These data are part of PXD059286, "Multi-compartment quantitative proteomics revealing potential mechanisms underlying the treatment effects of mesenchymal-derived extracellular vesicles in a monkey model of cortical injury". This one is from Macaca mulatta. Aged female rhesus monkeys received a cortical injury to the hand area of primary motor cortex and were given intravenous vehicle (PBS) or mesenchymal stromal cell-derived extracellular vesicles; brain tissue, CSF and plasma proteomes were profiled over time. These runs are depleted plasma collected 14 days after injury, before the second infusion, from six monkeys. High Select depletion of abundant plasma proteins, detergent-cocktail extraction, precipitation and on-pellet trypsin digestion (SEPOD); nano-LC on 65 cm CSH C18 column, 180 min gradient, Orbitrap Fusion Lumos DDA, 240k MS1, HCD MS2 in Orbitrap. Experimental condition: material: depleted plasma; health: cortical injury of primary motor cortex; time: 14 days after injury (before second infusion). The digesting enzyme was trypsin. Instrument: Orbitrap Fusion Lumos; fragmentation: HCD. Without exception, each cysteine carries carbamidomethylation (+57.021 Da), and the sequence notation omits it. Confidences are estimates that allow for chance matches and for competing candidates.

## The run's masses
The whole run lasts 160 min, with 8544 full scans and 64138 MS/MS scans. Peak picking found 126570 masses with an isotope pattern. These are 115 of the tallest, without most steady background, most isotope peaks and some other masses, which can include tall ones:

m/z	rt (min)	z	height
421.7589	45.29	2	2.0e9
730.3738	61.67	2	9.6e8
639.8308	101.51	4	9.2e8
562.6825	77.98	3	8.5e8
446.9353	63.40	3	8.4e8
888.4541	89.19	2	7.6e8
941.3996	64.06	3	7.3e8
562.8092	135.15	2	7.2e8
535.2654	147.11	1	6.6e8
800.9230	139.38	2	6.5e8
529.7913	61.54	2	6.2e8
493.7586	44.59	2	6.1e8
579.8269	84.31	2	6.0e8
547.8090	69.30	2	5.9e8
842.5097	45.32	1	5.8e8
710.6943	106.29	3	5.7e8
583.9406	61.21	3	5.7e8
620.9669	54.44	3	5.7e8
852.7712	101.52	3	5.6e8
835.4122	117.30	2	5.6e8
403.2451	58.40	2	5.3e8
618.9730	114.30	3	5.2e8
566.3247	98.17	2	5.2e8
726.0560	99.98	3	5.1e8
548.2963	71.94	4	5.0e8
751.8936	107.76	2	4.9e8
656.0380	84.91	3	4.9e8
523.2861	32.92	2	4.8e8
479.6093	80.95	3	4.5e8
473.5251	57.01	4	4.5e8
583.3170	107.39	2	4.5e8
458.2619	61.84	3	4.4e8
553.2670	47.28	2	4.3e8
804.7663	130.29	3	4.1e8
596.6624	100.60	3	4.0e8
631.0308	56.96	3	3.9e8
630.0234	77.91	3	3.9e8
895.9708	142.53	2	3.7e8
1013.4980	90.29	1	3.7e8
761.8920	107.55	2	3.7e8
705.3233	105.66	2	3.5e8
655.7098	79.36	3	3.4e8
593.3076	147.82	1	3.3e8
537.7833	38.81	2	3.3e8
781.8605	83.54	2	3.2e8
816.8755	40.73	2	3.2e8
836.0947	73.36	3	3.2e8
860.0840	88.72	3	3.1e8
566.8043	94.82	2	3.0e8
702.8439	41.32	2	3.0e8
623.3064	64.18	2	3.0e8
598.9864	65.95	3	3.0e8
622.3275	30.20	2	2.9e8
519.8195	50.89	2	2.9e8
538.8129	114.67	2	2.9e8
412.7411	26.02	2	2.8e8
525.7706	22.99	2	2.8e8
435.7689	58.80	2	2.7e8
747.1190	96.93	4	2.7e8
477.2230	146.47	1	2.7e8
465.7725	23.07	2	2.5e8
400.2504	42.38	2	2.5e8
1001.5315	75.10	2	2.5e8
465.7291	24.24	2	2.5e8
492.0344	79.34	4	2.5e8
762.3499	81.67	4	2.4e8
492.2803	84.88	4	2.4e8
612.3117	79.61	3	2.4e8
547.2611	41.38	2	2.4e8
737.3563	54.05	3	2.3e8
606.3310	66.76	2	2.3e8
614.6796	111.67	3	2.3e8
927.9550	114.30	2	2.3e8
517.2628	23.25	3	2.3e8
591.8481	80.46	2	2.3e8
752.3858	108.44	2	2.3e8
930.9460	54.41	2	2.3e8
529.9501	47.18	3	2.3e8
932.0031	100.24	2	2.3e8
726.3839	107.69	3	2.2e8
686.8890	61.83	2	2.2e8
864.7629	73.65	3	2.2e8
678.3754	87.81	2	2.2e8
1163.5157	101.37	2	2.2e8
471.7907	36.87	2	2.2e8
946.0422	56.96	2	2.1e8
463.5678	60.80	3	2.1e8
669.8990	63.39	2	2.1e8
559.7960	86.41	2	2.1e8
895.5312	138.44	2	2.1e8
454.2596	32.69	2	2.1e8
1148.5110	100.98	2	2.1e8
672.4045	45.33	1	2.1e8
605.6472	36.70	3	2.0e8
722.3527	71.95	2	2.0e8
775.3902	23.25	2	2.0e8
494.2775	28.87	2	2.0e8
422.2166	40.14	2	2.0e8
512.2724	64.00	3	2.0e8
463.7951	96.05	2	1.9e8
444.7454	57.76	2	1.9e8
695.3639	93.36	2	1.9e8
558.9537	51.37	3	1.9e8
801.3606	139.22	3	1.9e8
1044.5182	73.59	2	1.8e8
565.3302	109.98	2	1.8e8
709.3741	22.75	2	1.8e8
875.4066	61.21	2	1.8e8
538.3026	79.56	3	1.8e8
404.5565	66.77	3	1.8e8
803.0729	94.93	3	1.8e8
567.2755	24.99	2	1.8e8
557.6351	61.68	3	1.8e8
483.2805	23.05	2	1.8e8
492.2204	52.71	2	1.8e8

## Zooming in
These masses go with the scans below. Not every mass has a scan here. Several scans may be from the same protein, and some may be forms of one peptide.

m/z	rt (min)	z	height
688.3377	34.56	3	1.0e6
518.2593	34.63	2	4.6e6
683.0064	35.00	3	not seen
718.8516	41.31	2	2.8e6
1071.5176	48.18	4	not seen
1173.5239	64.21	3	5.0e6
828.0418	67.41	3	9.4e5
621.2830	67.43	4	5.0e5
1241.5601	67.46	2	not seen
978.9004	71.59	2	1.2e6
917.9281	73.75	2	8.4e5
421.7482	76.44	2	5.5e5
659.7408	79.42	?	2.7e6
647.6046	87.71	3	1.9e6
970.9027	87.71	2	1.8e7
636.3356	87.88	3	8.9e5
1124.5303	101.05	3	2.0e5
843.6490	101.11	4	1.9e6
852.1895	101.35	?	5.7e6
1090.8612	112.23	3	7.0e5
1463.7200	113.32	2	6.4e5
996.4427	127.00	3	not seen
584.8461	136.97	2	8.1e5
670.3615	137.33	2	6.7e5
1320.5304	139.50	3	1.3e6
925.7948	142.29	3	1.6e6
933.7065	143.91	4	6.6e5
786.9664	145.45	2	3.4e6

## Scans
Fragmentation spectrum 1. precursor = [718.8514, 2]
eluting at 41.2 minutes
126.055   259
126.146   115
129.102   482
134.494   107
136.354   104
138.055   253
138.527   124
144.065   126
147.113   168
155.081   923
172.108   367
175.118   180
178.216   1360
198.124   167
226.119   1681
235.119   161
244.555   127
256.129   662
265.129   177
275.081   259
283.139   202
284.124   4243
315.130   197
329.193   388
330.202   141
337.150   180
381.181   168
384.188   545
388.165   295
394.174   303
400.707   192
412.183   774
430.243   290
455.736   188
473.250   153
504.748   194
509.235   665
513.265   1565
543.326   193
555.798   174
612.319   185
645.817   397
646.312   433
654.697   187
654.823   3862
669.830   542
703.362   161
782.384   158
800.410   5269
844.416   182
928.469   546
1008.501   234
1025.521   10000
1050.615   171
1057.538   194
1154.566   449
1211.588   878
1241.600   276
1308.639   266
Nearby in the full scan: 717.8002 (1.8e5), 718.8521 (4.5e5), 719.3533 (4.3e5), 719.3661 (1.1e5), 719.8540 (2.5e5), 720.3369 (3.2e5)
Candidate: GAPGEPQPCLTGPR
Chance of being right: 0.99
Source protein: Ficolin 2 (LOC100427524, F7BQZ1)
Marked peaks: {"155.081": "internal-PG", "175.118": "y1", "198.124": "a3", "226.119": "b3", "256.129": "internal-TGP", "265.129": "b4-18", "283.139": "b4", "284.124": "internal-PGE", "329.193": "y3", "381.181": "internal-PGEP", "384.188": "a5", "394.174": "b5-18", "400.707": "y7(2+)", "412.183": "b5", "430.243": "y4", "455.736": "y8-18(2+)", "504.748": "y9-17(2+)", "509.235": "b6", "513.265": "y9(2+)", "543.326": "y5", "645.817": "y12-18(2+)", "646.312": "y12-17(2+)", "654.823": "y12(2+)", "703.362": "y6", "800.410": "y7", "928.469": "y8", "1008.501": "y9-17", "1025.521": "y9", "1154.566": "y10", "1211.588": "y11", "1308.639": "y12"}

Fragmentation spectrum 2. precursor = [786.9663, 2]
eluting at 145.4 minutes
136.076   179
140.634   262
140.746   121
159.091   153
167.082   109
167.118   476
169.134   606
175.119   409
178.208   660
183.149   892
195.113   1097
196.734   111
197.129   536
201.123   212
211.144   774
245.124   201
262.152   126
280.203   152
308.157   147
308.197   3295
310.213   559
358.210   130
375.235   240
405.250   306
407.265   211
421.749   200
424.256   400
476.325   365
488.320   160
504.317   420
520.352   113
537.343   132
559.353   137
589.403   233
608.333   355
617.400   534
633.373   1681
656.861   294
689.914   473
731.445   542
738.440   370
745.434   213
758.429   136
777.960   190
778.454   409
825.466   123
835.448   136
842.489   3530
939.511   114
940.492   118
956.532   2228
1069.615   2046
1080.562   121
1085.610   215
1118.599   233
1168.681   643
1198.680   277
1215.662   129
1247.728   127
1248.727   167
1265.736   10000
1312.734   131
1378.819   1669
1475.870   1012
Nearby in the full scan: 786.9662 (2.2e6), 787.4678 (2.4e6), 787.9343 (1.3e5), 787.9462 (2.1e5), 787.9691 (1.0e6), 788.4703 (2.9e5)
Candidate: PPLPVLNPWALLSR
Chance of being right: 0.99
Source protein: Cystatin fetuin-B-type domain-containing protein (EGK_11810, G7MJ29)
Marked peaks: {"159.091": "immonium W", "167.118": "a2", "169.134": "internal-PV-28", "175.119": "y1", "183.149": "internal-PL-28", "195.113": "b2", "197.129": "internal-PV", "201.123": "internal-LS", "211.144": "internal-PL", "245.124": "y2-17", "262.152": "y2", "280.203": "a3", "308.197": "b3", "310.213": "internal-LPV", "358.210": "y3-17", "375.235": "y3", "405.250": "b4", "407.265": "internal-PLPV", "421.749": "y7(2+)", "424.256": "internal-PVLN", "476.325": "a5", "488.320": "y4", "504.317": "b5", "520.352": "internal-PLPVL", "559.353": "y5", "589.403": "a6", "617.400": "b6", "633.373": "y11(2+)", "689.914": "y12(2+)", "731.445": "b7", "738.440": "y13(2+)", "745.434": "y6", "777.960": "precursor-18(2+)", "778.454": "precursor-17(2+)", "825.466": "y7-17", "842.489": "y7", "939.511": "y8-17", "956.532": "y8", "1069.615": "y9", "1085.610": "b10", "1168.681": "y10", "1247.728": "y11-18", "1248.727": "y11-18 iso1", "1265.736": "y11", "1378.819": "y12", "1475.870": "y13"}

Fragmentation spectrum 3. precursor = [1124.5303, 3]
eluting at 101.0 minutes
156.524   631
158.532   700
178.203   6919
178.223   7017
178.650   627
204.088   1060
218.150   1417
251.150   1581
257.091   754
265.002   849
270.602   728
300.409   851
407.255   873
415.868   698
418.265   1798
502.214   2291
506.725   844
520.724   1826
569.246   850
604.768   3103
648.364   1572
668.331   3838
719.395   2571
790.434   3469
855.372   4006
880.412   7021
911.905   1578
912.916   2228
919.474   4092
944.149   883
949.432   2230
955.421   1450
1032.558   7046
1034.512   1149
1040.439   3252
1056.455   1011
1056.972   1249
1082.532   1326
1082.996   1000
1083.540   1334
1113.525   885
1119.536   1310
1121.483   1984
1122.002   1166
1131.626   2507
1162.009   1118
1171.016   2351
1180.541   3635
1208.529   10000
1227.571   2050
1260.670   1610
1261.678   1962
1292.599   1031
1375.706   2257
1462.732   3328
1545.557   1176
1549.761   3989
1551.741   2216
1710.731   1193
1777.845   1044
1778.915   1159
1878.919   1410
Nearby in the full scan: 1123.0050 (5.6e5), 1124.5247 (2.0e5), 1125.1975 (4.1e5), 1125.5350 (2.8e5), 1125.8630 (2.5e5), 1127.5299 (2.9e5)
Candidate: IHRTCPDCPAPTSTDLSSDEVLEAATESLAK
Chance of being right: 0.99
Source protein: Cystatin fetuin-B-type domain-containing protein (EGK_11810, G7MJ29)
Marked peaks: {"218.150": "y2", "251.150": "b2", "407.255": "b3", "418.265": "y4", "502.214": "internal-PTSTD", "520.724": "b8(2+)", "569.246": "b9(2+)", "604.768": "b10(2+)", "648.364": "y6", "668.331": "b5", "719.395": "y7", "790.434": "y8", "855.372": "b15(2+)", "880.412": "b7", "911.905": "b16(2+)", "919.474": "y9", "955.421": "b17(2+)", "1032.558": "y10", "1040.439": "b8", "1056.455": "b19(2+)", "1082.532": "y21(2+)", "1131.626": "y11", "1162.009": "b21-17(2+)", "1180.541": "a10", "1208.529": "b10", "1260.670": "y12", "1261.678": "y12 iso1", "1375.706": "y13", "1462.732": "y14", "1549.761": "y15", "1878.919": "y18"}

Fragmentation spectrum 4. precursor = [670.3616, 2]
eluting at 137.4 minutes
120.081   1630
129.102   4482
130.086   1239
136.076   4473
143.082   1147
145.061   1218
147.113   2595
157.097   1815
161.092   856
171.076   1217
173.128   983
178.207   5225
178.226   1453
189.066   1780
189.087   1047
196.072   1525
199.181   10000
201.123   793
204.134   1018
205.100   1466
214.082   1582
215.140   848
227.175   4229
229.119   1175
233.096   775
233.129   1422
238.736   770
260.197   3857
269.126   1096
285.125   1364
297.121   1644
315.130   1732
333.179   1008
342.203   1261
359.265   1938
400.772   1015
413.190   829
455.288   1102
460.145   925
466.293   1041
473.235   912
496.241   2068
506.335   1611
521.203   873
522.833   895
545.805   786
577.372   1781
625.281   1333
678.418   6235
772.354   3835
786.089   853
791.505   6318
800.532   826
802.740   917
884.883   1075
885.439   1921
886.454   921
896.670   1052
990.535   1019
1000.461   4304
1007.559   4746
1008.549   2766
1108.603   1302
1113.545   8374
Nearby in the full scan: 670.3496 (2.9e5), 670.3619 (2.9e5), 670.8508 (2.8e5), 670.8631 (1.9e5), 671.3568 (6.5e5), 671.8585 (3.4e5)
Candidate: LILDIFEYEGK
Chance of being right: 0.99
Source protein: Adhesion G protein-coupled receptor F5 (ADGRF5, F7GTW7)
Marked peaks: {"120.081": "immonium F", "129.102": "y1-18", "130.086": "y1-17", "136.076": "immonium Y", "147.113": "y1", "199.181": "a2", "201.123": "internal-LD-28", "204.134": "y2", "227.175": "b2", "229.119": "internal-LD", "333.179": "y3", "342.203": "internal-ILD", "455.288": "b4", "496.241": "y4", "625.281": "y5", "772.354": "y6", "885.439": "y7", "1000.461": "y8", "1007.559": "b8", "1113.545": "y9"}

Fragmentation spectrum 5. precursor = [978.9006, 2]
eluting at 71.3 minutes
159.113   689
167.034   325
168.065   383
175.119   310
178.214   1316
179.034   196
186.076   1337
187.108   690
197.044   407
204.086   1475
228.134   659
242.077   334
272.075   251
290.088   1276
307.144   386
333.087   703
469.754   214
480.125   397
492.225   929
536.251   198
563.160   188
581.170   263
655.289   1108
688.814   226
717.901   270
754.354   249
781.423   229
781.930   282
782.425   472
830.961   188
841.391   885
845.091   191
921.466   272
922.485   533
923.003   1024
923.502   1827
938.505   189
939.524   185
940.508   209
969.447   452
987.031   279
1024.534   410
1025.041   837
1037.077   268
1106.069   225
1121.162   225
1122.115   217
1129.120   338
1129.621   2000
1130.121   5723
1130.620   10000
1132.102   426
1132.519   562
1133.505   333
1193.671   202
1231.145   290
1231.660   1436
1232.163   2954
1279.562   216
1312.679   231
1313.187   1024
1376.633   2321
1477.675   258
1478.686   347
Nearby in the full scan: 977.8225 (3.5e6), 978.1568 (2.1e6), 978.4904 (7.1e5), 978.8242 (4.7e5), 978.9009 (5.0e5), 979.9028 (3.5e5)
Candidate: DCGM[Oxidation]TPFYQSVYGQCK
Chance of being right: 0.99
Source protein: Cystatin fetuin-B-type domain-containing protein (EGK_11810, G7MJ29)
Marked peaks: {"307.144": "y2", "333.087": "b3", "480.125": "b4", "492.225": "y4", "563.160": "b5-18", "581.170": "b5", "655.289": "y5", "688.814": "y11(2+)", "754.354": "y6", "841.391": "y7", "969.447": "y8", "1132.519": "y9", "1376.633": "y11", "1477.675": "y12", "1478.686": "y12 iso1"}

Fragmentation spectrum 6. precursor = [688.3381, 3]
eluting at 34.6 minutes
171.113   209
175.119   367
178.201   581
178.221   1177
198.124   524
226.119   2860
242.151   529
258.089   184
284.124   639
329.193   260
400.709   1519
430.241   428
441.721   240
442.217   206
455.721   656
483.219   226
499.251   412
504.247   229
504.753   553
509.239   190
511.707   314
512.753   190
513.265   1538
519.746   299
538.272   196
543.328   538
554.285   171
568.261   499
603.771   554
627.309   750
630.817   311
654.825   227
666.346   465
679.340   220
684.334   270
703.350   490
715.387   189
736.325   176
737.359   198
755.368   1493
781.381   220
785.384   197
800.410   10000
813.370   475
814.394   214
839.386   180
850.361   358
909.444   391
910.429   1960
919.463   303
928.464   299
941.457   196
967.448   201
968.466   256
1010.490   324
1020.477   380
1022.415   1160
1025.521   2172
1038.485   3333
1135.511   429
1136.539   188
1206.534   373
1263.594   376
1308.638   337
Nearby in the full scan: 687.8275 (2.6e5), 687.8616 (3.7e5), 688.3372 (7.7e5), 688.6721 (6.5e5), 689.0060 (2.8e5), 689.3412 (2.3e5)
Candidate: unassigned

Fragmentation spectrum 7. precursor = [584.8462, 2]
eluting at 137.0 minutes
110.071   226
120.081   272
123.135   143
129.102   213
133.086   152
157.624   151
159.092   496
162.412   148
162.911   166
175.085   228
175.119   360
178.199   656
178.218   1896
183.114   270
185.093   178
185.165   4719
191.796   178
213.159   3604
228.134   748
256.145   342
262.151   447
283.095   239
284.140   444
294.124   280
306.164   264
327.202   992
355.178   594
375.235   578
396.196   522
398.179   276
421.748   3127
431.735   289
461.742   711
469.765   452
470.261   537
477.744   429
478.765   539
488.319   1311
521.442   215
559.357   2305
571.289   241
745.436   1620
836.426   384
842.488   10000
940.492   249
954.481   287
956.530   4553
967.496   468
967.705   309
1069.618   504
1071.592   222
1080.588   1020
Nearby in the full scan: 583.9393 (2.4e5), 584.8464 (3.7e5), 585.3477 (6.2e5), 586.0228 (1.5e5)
Compared with scan 2, this peptide measures about 404.24 Da lighter. The peaks in common include scan 2's y3, y4, y5, y6, y7, y7(2+), y8 and y9. Shifted by that mass: that scan's b6 to 213.159 (b2 here), b7 to 327.202 (b3 here).
Candidate: VLNPWALLSR
Chance of being right: 0.99
Source protein: Cystatin fetuin-B-type domain-containing protein (EGK_11810, G7MJ29)
Marked peaks: {"159.092": "immonium W", "175.119": "y1", "185.165": "a2", "213.159": "b2", "228.134": "internal-LN", "256.145": "internal-PW-28", "262.151": "y2", "284.140": "internal-PW", "327.202": "b3", "355.178": "internal-PWA", "375.235": "y3", "421.748": "y7(2+)", "469.765": "y8-18(2+)", "470.261": "y8-17(2+)", "478.765": "y8(2+)", "488.319": "y4", "559.357": "y5", "745.436": "y6", "842.488": "y7", "956.530": "y8", "1069.618": "y9"}

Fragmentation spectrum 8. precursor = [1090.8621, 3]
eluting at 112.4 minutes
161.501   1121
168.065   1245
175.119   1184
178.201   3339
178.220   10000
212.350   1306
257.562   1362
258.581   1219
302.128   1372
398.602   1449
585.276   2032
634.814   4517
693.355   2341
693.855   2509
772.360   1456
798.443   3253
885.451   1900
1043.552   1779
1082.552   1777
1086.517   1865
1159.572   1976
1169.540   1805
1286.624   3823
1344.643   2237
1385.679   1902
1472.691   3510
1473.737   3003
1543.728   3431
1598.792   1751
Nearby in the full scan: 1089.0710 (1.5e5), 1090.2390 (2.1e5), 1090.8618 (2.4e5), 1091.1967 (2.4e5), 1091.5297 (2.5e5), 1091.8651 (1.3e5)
Candidate: [Acetyl]-SAEREVTEAATVVAAAEAGAGEDASSPPAKTER
Chance of being right: 0.90
Source protein: Synaptic vesicle membrane protein VAT-1 homolog (VAT1, Q3I1S1)
Marked peaks: {"175.119": "y1", "585.276": "b11-18(2+)", "634.814": "b12-18(2+)", "693.355": "b13(2+)", "693.855": "b13(2+) iso1", "772.360": "y16(2+)", "798.443": "y7", "1043.552": "y10", "1086.517": "b10", "1169.540": "b11-18", "1286.624": "b12", "1344.643": "y13", "1385.679": "b13", "1472.691": "y15", "1543.728": "y16", "1598.792": "b16"}

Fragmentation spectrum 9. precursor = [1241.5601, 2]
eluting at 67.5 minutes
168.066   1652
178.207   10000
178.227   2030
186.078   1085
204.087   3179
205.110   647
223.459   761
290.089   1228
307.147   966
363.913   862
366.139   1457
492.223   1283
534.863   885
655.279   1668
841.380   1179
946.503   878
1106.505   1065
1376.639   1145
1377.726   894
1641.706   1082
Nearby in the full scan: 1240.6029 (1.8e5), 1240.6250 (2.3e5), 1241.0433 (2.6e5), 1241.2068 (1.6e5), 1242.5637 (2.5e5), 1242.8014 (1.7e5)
Against scan 5, the neutral mass is about 525.32 Da heavier. The peaks in common include that scan's y2, y4, y5, y7 and y11. Moved by the same mass: scan 5's b5 to 1106.505 (b9 here).
Candidate: KAWRDCGMTPFYQSVYGQCK
Chance of being right: 0.90
Source protein: Cystatin fetuin-B-type domain-containing protein (EGK_11810, G7MJ29)
Marked peaks: {"307.147": "y2", "492.223": "y4", "655.279": "y5", "841.380": "y7", "1106.505": "b9", "1376.639": "y11", "1641.706": "b13"}

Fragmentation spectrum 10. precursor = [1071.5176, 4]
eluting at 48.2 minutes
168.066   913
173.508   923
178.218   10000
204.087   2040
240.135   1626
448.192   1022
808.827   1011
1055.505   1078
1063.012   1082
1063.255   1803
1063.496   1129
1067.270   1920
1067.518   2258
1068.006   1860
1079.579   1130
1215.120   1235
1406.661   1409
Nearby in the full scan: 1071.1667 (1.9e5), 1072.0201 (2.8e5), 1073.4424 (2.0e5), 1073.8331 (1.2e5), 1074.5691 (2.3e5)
Candidate: unknown

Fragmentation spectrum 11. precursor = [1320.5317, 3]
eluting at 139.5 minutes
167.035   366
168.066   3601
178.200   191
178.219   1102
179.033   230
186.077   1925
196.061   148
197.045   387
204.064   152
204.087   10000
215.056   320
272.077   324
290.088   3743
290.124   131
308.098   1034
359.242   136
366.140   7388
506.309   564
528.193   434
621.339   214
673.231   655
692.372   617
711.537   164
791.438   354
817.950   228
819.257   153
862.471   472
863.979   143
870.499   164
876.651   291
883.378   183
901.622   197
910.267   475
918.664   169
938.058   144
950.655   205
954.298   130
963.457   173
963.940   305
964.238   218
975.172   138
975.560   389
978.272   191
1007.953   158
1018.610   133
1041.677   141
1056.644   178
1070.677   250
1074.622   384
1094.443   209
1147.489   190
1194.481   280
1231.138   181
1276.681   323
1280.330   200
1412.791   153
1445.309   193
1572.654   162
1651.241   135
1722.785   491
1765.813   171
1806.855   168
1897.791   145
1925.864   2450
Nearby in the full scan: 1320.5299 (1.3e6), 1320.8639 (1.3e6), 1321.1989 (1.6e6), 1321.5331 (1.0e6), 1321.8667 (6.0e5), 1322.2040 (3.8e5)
Candidate: GCN[Glycan:HexNAc4Hex5NeuGc2]DSDVLAVADFALR
Chance of being right: 0.90
Source protein: Cystatin fetuin-B-type domain-containing protein (EGK_11810, G7MJ29)
Marked peaks: {"168.066": "HexNAc-2H2O", "186.077": "HexNAc-H2O", "204.087": "HexNAc", "290.088": "NeuGc-H2O", "308.098": "NeuGc", "359.242": "y3", "366.140": "HexHexNAc", "506.309": "y4", "528.193": "Hex2HexNAc", "621.339": "y5", "692.372": "y6", "791.438": "y7", "862.471": "y8", "963.457": "Y1(2+)", "975.560": "y9", "1074.622": "y10", "1276.681": "y12", "1722.785": "Y0", "1925.864": "Y1"}

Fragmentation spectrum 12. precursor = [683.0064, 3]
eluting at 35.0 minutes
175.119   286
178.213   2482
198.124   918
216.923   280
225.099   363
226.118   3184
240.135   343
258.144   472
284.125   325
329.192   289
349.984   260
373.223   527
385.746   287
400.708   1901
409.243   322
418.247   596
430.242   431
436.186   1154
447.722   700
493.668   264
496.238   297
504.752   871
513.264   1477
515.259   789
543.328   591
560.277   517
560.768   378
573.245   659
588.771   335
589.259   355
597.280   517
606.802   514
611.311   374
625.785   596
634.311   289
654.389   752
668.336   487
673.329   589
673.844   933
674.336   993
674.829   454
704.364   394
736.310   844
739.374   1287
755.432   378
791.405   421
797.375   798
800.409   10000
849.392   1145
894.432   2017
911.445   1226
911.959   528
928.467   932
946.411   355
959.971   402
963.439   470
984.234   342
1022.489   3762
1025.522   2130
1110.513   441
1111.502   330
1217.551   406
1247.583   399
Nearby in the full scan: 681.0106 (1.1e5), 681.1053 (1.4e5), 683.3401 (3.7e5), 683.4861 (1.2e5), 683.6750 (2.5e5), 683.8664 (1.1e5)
Compared with scan 1, the neutral mass is about 610.31 Da heavier. Recurring here: scan 1's y3, y4, y5, y7, y7(2+), y8, y9 and y9(2+). Moved by the same mass, divided by the ion's charge: scan 1's b5 to 1022.489 (b12 here), y12(2+) to 959.971 (y19(2+) here).
Candidate: AGPP[Oxidation]GSKGAPGEPQPCLTGPR
Chance of being right: 0.70
Source protein: Ficolin 2 (LOC100427524, F7BQZ1), if the peptide is right
Marked peaks: {"175.119": "y1", "198.124": "a3", "226.118": "b3", "284.125": "internal-PGE", "329.192": "y3", "400.708": "y7(2+)", "430.242": "y4", "504.752": "y9-17(2+)", "513.264": "y9(2+)", "543.328": "y5", "560.277": "b13(2+)", "611.311": "b7", "668.336": "b8", "739.374": "b9", "800.409": "y7", "911.445": "y18(2+)", "928.467": "y8", "959.971": "y19(2+)", "1022.489": "b12", "1025.522": "y9"}

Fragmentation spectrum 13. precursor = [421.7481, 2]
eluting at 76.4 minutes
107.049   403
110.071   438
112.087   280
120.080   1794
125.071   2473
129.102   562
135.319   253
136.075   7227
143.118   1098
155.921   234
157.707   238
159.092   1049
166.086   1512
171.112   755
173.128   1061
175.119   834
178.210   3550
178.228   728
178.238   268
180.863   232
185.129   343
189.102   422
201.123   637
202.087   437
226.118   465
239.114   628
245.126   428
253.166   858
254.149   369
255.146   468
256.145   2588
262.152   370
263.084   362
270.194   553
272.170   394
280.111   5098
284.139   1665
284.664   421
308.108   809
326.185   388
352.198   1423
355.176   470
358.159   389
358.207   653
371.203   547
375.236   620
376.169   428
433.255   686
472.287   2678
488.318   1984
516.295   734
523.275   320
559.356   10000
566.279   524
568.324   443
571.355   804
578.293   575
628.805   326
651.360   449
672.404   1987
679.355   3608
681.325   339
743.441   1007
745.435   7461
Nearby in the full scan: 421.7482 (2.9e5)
Compared with scan 7, this peptide measures about 326.20 Da lighter. Shared peaks include that scan's y1, y2, y3, y4, y5 and y6.
Candidate: PWALLSR
Chance of being right: 0.99
Source protein: Cystatin fetuin-B-type domain-containing protein (EGK_11810, G7MJ29)
Marked peaks: {"112.087": "immonium R-17", "159.092": "immonium W", "175.119": "y1", "245.126": "y2-17", "256.145": "a2", "262.152": "y2", "284.139": "b2", "355.176": "b3", "358.207": "y3-17", "375.236": "y3", "488.318": "y4", "559.356": "y5", "745.435": "y6"}

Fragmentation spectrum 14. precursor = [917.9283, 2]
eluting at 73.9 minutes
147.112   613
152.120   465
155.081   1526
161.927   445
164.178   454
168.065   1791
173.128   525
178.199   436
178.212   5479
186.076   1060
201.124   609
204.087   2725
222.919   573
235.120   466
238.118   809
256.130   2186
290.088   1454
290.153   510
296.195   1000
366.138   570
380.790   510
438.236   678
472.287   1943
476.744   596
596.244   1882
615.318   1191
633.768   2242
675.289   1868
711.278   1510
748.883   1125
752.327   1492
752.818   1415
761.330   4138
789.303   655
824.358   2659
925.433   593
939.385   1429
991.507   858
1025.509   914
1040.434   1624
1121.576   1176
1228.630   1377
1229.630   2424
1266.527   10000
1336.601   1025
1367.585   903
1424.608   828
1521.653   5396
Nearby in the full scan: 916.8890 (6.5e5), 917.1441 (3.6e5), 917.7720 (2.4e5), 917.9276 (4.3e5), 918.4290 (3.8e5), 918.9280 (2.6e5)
Candidate: ISIPGTPETDIDSSCSR
Chance of being right: 0.99
Source protein: Adhesion G protein-coupled receptor F5 (ADGRF5, F7GTW7)
Marked peaks: {"155.081": "internal-PG", "173.128": "a2", "201.124": "b2", "238.118": "internal-PGT-18", "256.130": "internal-PGT", "296.195": "b3-18", "596.244": "y5", "633.768": "y11(2+)", "675.289": "y12-18(2+)", "711.278": "y6", "752.327": "y14-18(2+)", "752.818": "y14-17(2+)", "761.330": "y14(2+)", "824.358": "y7", "939.385": "y8", "1040.434": "y9", "1266.527": "y11", "1367.585": "y12", "1424.608": "y13", "1521.653": "y14"}

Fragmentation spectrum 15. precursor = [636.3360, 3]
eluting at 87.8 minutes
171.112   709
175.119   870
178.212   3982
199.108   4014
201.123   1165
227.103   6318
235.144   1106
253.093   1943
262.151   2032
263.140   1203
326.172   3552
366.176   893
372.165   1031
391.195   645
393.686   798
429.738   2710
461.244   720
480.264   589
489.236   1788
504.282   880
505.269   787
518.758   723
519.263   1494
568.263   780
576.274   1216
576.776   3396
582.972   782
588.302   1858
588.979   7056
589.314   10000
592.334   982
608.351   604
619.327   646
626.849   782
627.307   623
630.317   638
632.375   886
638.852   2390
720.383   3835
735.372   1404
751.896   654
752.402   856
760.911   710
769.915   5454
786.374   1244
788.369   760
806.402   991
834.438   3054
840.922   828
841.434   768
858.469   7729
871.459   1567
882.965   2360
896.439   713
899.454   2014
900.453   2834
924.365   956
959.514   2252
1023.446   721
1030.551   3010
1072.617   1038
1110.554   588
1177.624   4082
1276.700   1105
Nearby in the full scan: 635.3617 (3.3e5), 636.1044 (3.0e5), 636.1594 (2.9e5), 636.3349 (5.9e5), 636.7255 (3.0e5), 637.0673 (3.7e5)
Candidate: AAPEVYVFATPEKLESR
Chance of being right: 0.99
Source protein: IGHE*01 (IGHE, A0AA48P8J8)
Marked peaks: {"171.112": "internal-TP-28", "175.119": "y1", "199.108": "internal-TP", "227.103": "internal-PE", "235.144": "internal-VY-28", "262.151": "y2", "263.140": "internal-VY", "326.172": "internal-PEV", "391.195": "y3", "429.738": "y7(2+)", "480.264": "y8(2+)", "489.236": "internal-PEVY", "504.282": "y4", "588.302": "internal-PEVYV", "588.979": "y15(3+)", "589.314": "y10(2+)", "632.375": "y5", "638.852": "y11(2+)", "720.383": "y12(2+)", "735.372": "internal-PEVYVF", "760.911": "y13-18(2+)", "769.915": "y13(2+)", "834.438": "y14(2+)", "858.469": "y7", "882.965": "y15(2+)", "959.514": "y8", "1030.551": "y9", "1177.624": "y10", "1276.700": "y11"}

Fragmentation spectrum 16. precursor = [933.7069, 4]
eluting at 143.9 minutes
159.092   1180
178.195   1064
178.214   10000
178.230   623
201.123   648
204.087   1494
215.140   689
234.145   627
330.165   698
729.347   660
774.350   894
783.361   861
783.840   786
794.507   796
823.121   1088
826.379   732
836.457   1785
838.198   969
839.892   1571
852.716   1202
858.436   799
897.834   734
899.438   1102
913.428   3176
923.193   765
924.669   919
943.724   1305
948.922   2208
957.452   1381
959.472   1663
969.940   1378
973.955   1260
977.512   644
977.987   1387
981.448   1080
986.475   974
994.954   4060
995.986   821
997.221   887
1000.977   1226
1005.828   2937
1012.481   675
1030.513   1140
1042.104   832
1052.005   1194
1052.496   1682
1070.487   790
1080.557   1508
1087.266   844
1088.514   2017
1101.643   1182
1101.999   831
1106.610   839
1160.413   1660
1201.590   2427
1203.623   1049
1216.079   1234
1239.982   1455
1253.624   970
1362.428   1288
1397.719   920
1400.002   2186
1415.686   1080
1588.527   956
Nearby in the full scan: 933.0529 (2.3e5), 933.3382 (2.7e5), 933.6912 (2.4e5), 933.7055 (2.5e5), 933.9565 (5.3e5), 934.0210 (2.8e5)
Candidate: VNDAQEHRQDDLGSLFYLTLDVLETDCHVLSK via the M+1 peak
Chance of being right: 0.90
Source protein: Cystatin fetuin-B-type domain-containing protein (EGK_11810, G7MJ29)
Marked peaks: {"215.140": "y4-17(2+)", "234.145": "y2", "330.165": "internal-TLD", "774.350": "b14-18(2+)", "783.361": "b14(2+)", "839.892": "b15(2+)", "913.428": "b16(2+)", "959.472": "y8", "994.954": "b17(2+)", "1070.487": "y9-18", "1088.514": "y9", "1201.590": "y10", "1203.623": "y21-17(2+)", "1216.079": "b21(2+)", "1415.686": "y12"}

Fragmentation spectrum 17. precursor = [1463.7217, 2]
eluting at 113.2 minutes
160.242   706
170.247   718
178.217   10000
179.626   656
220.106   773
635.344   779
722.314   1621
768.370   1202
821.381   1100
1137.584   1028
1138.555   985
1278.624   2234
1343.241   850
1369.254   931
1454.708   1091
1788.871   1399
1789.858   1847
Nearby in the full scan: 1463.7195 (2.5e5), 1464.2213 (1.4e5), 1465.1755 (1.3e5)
Candidate: unassigned

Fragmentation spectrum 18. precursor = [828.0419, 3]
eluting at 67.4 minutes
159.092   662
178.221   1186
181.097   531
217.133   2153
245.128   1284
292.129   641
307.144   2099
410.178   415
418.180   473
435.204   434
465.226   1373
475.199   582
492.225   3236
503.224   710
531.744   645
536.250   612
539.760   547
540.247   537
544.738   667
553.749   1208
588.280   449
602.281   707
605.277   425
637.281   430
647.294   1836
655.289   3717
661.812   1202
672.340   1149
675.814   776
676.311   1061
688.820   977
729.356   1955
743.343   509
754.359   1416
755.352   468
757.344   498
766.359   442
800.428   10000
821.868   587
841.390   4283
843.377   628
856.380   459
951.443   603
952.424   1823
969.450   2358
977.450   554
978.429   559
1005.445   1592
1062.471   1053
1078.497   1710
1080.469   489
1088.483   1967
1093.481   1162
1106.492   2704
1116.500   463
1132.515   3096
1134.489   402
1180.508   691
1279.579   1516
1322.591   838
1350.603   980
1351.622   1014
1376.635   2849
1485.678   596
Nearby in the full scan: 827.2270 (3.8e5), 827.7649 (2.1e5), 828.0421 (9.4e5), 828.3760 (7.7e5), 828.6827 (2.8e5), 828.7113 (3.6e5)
Same neutral mass as scan 9, in a different charge state and at about the same time. Recurring here: that scan's b9, y2, y4, y5, y7 and y11.
Candidate: KAWRDCGMTPFYQSVYGQCK
Chance of being right: 0.99
Source protein: Cystatin fetuin-B-type domain-containing protein (EGK_11810, G7MJ29)
Marked peaks: {"159.092": "immonium W", "217.133": "internal-PF-28", "245.128": "internal-PF", "292.129": "internal-YQ", "307.144": "y2", "418.180": "y3-17", "435.204": "y3", "475.199": "y4-17", "492.225": "y4", "503.224": "b8(2+)", "536.250": "internal-PFYQ", "544.738": "b9-18(2+)", "553.749": "b9(2+)", "602.281": "b10(2+)", "655.289": "y5", "675.814": "b11(2+)", "676.311": "b11(2+) iso1", "688.820": "y11(2+)", "754.359": "y6", "757.344": "b12(2+)", "841.390": "y7", "951.443": "y8-18", "952.424": "y8-17", "969.450": "y8", "977.450": "a8", "1005.445": "b8", "1078.497": "a9", "1106.492": "b9", "1132.515": "y9", "1279.579": "y10", "1350.603": "b11", "1376.635": "y11"}

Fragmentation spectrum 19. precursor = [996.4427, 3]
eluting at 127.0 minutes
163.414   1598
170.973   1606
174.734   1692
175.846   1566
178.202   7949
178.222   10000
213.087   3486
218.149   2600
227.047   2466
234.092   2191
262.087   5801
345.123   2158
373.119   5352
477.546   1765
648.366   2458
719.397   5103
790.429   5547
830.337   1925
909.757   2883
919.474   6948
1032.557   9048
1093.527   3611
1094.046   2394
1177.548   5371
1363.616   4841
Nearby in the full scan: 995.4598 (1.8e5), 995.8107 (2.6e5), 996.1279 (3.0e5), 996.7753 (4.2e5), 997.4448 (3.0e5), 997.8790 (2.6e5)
Candidate: TCPDCPAPTSTDLSSDEVLEAATESLAK + a sodium ion in place of a proton (+21.982 Da) (site open)
Chance of being right: 0.40
Source protein: Cystatin fetuin-B-type domain-containing protein (EGK_11810, G7MJ29), if the peptide is right
Marked peaks: {"213.087": "internal-PD", "218.149": "y2", "234.092": "a2", "262.087": "b2", "373.119": "internal-CPD", "648.366": "y6", "719.397": "y7", "790.429": "y8", "919.474": "y9", "1032.557": "y10", "1093.527": "y21(2+)", "1177.548": "y23(2+)", "1363.616": "y26(2+)"}

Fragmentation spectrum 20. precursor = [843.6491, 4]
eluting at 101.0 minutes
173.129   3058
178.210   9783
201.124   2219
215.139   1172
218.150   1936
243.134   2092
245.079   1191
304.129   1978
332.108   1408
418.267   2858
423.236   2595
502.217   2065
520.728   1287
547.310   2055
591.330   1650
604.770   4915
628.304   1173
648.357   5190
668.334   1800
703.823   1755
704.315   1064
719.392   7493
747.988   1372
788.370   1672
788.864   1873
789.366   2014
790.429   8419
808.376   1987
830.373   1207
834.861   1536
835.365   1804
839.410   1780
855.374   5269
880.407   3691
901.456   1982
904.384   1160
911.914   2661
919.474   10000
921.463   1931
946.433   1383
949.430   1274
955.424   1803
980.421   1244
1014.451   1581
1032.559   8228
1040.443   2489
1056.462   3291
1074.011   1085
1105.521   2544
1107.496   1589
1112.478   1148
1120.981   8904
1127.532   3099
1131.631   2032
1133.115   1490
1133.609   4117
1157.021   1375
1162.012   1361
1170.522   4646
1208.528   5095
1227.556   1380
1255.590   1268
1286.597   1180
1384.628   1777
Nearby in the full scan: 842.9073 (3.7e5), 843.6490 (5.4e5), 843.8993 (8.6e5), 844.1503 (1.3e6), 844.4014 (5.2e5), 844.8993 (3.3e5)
The same neutral mass as scan 3, at another charge and at about the same time. Shared peaks include scan 3's y2, y4, y6, y7, y8, y9, y10 and y11.
Candidate: IHRTCPDCPAPTSTDLSSDEVLEAATESLAK
Chance of being right: 0.99
Source protein: Cystatin fetuin-B-type domain-containing protein (EGK_11810, G7MJ29)
Marked peaks: {"201.124": "y2-17", "215.139": "internal-LE-28", "218.150": "y2", "243.134": "internal-LE", "245.079": "internal-DE", "332.108": "internal-SDE", "418.267": "y4", "502.217": "internal-PTSTD", "520.728": "b8(2+)", "547.310": "y5", "604.770": "b10(2+)", "648.357": "y6", "668.334": "b5", "703.823": "b12(2+)", "719.392": "y7", "788.864": "b14-18(2+)", "789.366": "b14-18(2+) iso1", "790.429": "y8", "855.374": "b15(2+)", "880.407": "b7", "901.456": "y9-18", "911.914": "b16(2+)", "919.474": "y9", "946.433": "b17-18(2+)", "955.424": "b17(2+)", "1014.451": "b28(3+)", "1032.559": "y10", "1040.443": "b8", "1056.462": "b19(2+)", "1074.011": "y21-17(2+)", "1112.478": "b20-17(2+)", "1120.981": "b20(2+)", "1131.631": "y11", "1162.012": "b21-17(2+)", "1170.522": "b21(2+)", "1208.528": "b10"}

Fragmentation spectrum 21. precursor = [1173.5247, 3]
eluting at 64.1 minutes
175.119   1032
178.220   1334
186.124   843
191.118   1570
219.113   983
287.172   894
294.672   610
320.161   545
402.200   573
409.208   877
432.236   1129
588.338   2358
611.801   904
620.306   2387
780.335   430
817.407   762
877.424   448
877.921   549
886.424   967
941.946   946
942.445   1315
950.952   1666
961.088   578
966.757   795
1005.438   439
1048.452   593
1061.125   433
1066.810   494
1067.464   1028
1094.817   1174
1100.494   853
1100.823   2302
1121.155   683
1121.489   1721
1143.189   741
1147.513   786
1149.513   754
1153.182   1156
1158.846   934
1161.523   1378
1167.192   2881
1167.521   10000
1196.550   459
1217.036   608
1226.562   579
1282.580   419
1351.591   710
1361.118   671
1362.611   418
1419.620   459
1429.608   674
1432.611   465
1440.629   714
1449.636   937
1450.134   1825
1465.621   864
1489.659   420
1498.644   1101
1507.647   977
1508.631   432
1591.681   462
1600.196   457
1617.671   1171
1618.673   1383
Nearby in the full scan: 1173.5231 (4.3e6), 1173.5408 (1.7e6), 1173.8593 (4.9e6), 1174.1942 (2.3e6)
Candidate: unassigned

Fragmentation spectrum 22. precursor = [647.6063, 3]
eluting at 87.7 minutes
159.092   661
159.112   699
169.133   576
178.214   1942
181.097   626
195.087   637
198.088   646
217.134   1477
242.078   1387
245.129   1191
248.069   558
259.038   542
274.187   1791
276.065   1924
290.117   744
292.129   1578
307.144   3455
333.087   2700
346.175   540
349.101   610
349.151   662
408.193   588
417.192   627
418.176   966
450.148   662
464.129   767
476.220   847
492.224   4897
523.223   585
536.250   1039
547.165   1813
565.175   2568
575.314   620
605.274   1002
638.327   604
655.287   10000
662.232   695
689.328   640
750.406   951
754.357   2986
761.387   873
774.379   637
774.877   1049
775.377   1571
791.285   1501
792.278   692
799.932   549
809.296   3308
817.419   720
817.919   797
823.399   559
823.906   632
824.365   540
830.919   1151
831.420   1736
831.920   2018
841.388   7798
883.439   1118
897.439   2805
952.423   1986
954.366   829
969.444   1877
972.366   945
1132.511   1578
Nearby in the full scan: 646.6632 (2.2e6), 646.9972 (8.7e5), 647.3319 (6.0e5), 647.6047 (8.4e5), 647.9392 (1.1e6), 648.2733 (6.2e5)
Relative to scan 5, this peptide measures about 15.99 Da lighter. Shared peaks include that scan's b3, y2, y4, y5, y6, y7, y8 and y9. Moved by the same mass: that scan's b4 to 464.129, b5 to 565.175.
Candidate: DCGMTPFYQSVYGQCK
Chance of being right: 0.99
Source protein: Cystatin fetuin-B-type domain-containing protein (EGK_11810, G7MJ29)
Marked peaks: {"217.134": "internal-PF-28", "245.129": "internal-PF", "248.069": "a2", "276.065": "b2", "290.117": "y2-17", "292.129": "internal-YQ", "307.144": "y2", "333.087": "b3", "346.175": "internal-TPF", "349.101": "internal-CGM", "349.151": "internal-YGQ", "408.193": "internal-PFY", "417.192": "y3-18", "418.176": "y3-17", "450.148": "internal-CGMT", "464.129": "b4", "476.220": "y8-18(2+)", "492.224": "y4", "536.250": "internal-PFYQ", "547.165": "b5-18", "565.175": "b5", "655.287": "y5", "662.232": "b6", "754.357": "y6", "791.285": "b7-18", "809.296": "b7", "824.365": "y7-17", "841.388": "y7", "952.423": "y8-17", "969.444": "y8", "972.366": "b8", "1132.511": "y9"}

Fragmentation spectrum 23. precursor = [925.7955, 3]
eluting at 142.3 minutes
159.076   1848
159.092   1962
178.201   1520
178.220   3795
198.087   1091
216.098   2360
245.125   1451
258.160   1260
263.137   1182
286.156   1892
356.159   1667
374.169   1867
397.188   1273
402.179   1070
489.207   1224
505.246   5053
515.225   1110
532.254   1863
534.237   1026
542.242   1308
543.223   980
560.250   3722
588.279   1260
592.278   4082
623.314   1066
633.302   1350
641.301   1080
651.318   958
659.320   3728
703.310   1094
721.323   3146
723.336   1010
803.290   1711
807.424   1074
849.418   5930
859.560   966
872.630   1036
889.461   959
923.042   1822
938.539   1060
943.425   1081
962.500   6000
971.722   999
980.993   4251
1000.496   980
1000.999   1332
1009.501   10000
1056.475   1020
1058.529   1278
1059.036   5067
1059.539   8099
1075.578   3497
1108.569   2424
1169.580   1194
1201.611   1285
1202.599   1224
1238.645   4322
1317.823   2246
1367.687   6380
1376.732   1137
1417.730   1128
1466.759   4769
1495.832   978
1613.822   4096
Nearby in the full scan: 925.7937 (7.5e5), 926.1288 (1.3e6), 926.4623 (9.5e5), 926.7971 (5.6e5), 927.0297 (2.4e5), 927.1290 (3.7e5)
Candidate: ASSQWVVGPSYFVEYLIKESPCTK
Chance of being right: 0.99
Source protein: Cystatin fetuin-B-type domain-containing protein (EGK_11810, G7MJ29)
Marked peaks: {"159.076": "b2", "159.092": "immonium W", "198.087": "internal-SQ-18", "216.098": "internal-SQ", "258.160": "internal-WV-28", "286.156": "internal-WV", "356.159": "b4-18", "374.169": "b4", "402.179": "internal-SQW", "489.207": "internal-SSQW", "505.246": "y4", "532.254": "a5", "542.242": "b5-18", "543.223": "b5-17", "560.250": "b5", "592.278": "y5", "641.301": "b6-18", "659.320": "b6", "703.310": "y6-18", "721.323": "y6", "723.336": "internal-PSYFVE", "807.424": "y13(2+)", "849.418": "y7", "962.500": "y8", "980.993": "y16(2+)", "1000.496": "y17-18(2+)", "1000.999": "y17-17(2+)", "1009.501": "y17(2+)", "1059.036": "y18(2+)", "1059.539": "y18(2+) iso1", "1075.578": "y9", "1108.569": "y19(2+)", "1201.611": "y20(2+)", "1238.645": "y10", "1367.687": "y11", "1466.759": "y12", "1613.822": "y13"}

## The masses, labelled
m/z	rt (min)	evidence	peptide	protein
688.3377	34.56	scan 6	not assigned	-
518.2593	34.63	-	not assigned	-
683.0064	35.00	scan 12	AGPP[Oxidation]GSKGAPGEPQPCLTGPR (uncertain)	Ficolin 2 (F7BQZ1), if the peptide is right
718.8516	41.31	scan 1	GAPGEPQPCLTGPR	Ficolin 2 (F7BQZ1)
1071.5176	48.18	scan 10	not assigned	-
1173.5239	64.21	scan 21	not assigned	-
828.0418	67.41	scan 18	KAWRDCGMTPFYQSVYGQCK	Cystatin fetuin-B-type domain-containing protein (G7MJ29)
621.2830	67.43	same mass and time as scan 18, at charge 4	KAWRDCGMTPFYQSVYGQCK	Cystatin fetuin-B-type domain-containing protein (G7MJ29)
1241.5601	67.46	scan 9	KAWRDCGMTPFYQSVYGQCK	Cystatin fetuin-B-type domain-containing protein (G7MJ29)
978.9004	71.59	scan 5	DCGM[Oxidation]TPFYQSVYGQCK	Cystatin fetuin-B-type domain-containing protein (G7MJ29)
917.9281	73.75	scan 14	ISIPGTPETDIDSSCSR	ADGRF5
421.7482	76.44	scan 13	PWALLSR	Cystatin fetuin-B-type domain-containing protein (G7MJ29)
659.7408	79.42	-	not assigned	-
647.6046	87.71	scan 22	DCGMTPFYQSVYGQCK	Cystatin fetuin-B-type domain-containing protein (G7MJ29)
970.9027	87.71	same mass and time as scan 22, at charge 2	DCGMTPFYQSVYGQCK	Cystatin fetuin-B-type domain-containing protein (G7MJ29)
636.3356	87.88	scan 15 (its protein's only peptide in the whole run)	AAPEVYVFATPEKLESR	IGHE (rests on one peptide)
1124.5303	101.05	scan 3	IHRTCPDCPAPTSTDLSSDEVLEAATESLAK	Cystatin fetuin-B-type domain-containing protein (G7MJ29)
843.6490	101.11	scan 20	IHRTCPDCPAPTSTDLSSDEVLEAATESLAK	Cystatin fetuin-B-type domain-containing protein (G7MJ29)
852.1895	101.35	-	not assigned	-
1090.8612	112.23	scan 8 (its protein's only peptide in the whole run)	[Acetyl]-SAEREVTEAATVVAAAEAGAGEDASSPPAKTER	VAT1 (rests on one peptide)
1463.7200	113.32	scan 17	not assigned	-
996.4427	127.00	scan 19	TCPDCPAPTSTDLSSDEVLEAATESLAK + a sodium ion in place of a proton (+21.982 Da) (site open) (only a guess)	Cystatin fetuin-B-type domain-containing protein (G7MJ29), if the peptide is right
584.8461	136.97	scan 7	VLNPWALLSR	Cystatin fetuin-B-type domain-containing protein (G7MJ29)
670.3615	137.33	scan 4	LILDIFEYEGK	ADGRF5
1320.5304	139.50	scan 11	GCN[Glycan:HexNAc4Hex5NeuGc2]DSDVLAVADFALR	Cystatin fetuin-B-type domain-containing protein (G7MJ29)
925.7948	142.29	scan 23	ASSQWVVGPSYFVEYLIKESPCTK	Cystatin fetuin-B-type domain-containing protein (G7MJ29)
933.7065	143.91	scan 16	VNDAQEHRQDDLGSLFYLTLDVLETDCHVLSK via the M+1 peak	Cystatin fetuin-B-type domain-containing protein (G7MJ29)
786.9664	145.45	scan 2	PPLPVLNPWALLSR	Cystatin fetuin-B-type domain-containing protein (G7MJ29)

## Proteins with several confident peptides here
- Scans 2, 3, 5, 7, 9, 11, 13, 16, 18, 20, 22 and 23: 9 peptides of Cystatin fetuin-B-type domain-containing protein (EGK_11810, G7MJ29). These scans cover residues 21-50, 67-118, 147-177 and 195-218 of its 382 residues. Scan 19 may belong here too.
- Scans 4 and 14: 2 peptides of Adhesion G protein-coupled receptor F5 (ADGRF5, F7GTW7). These scans cover residues 349-359 and 407-423 of its 1383 residues.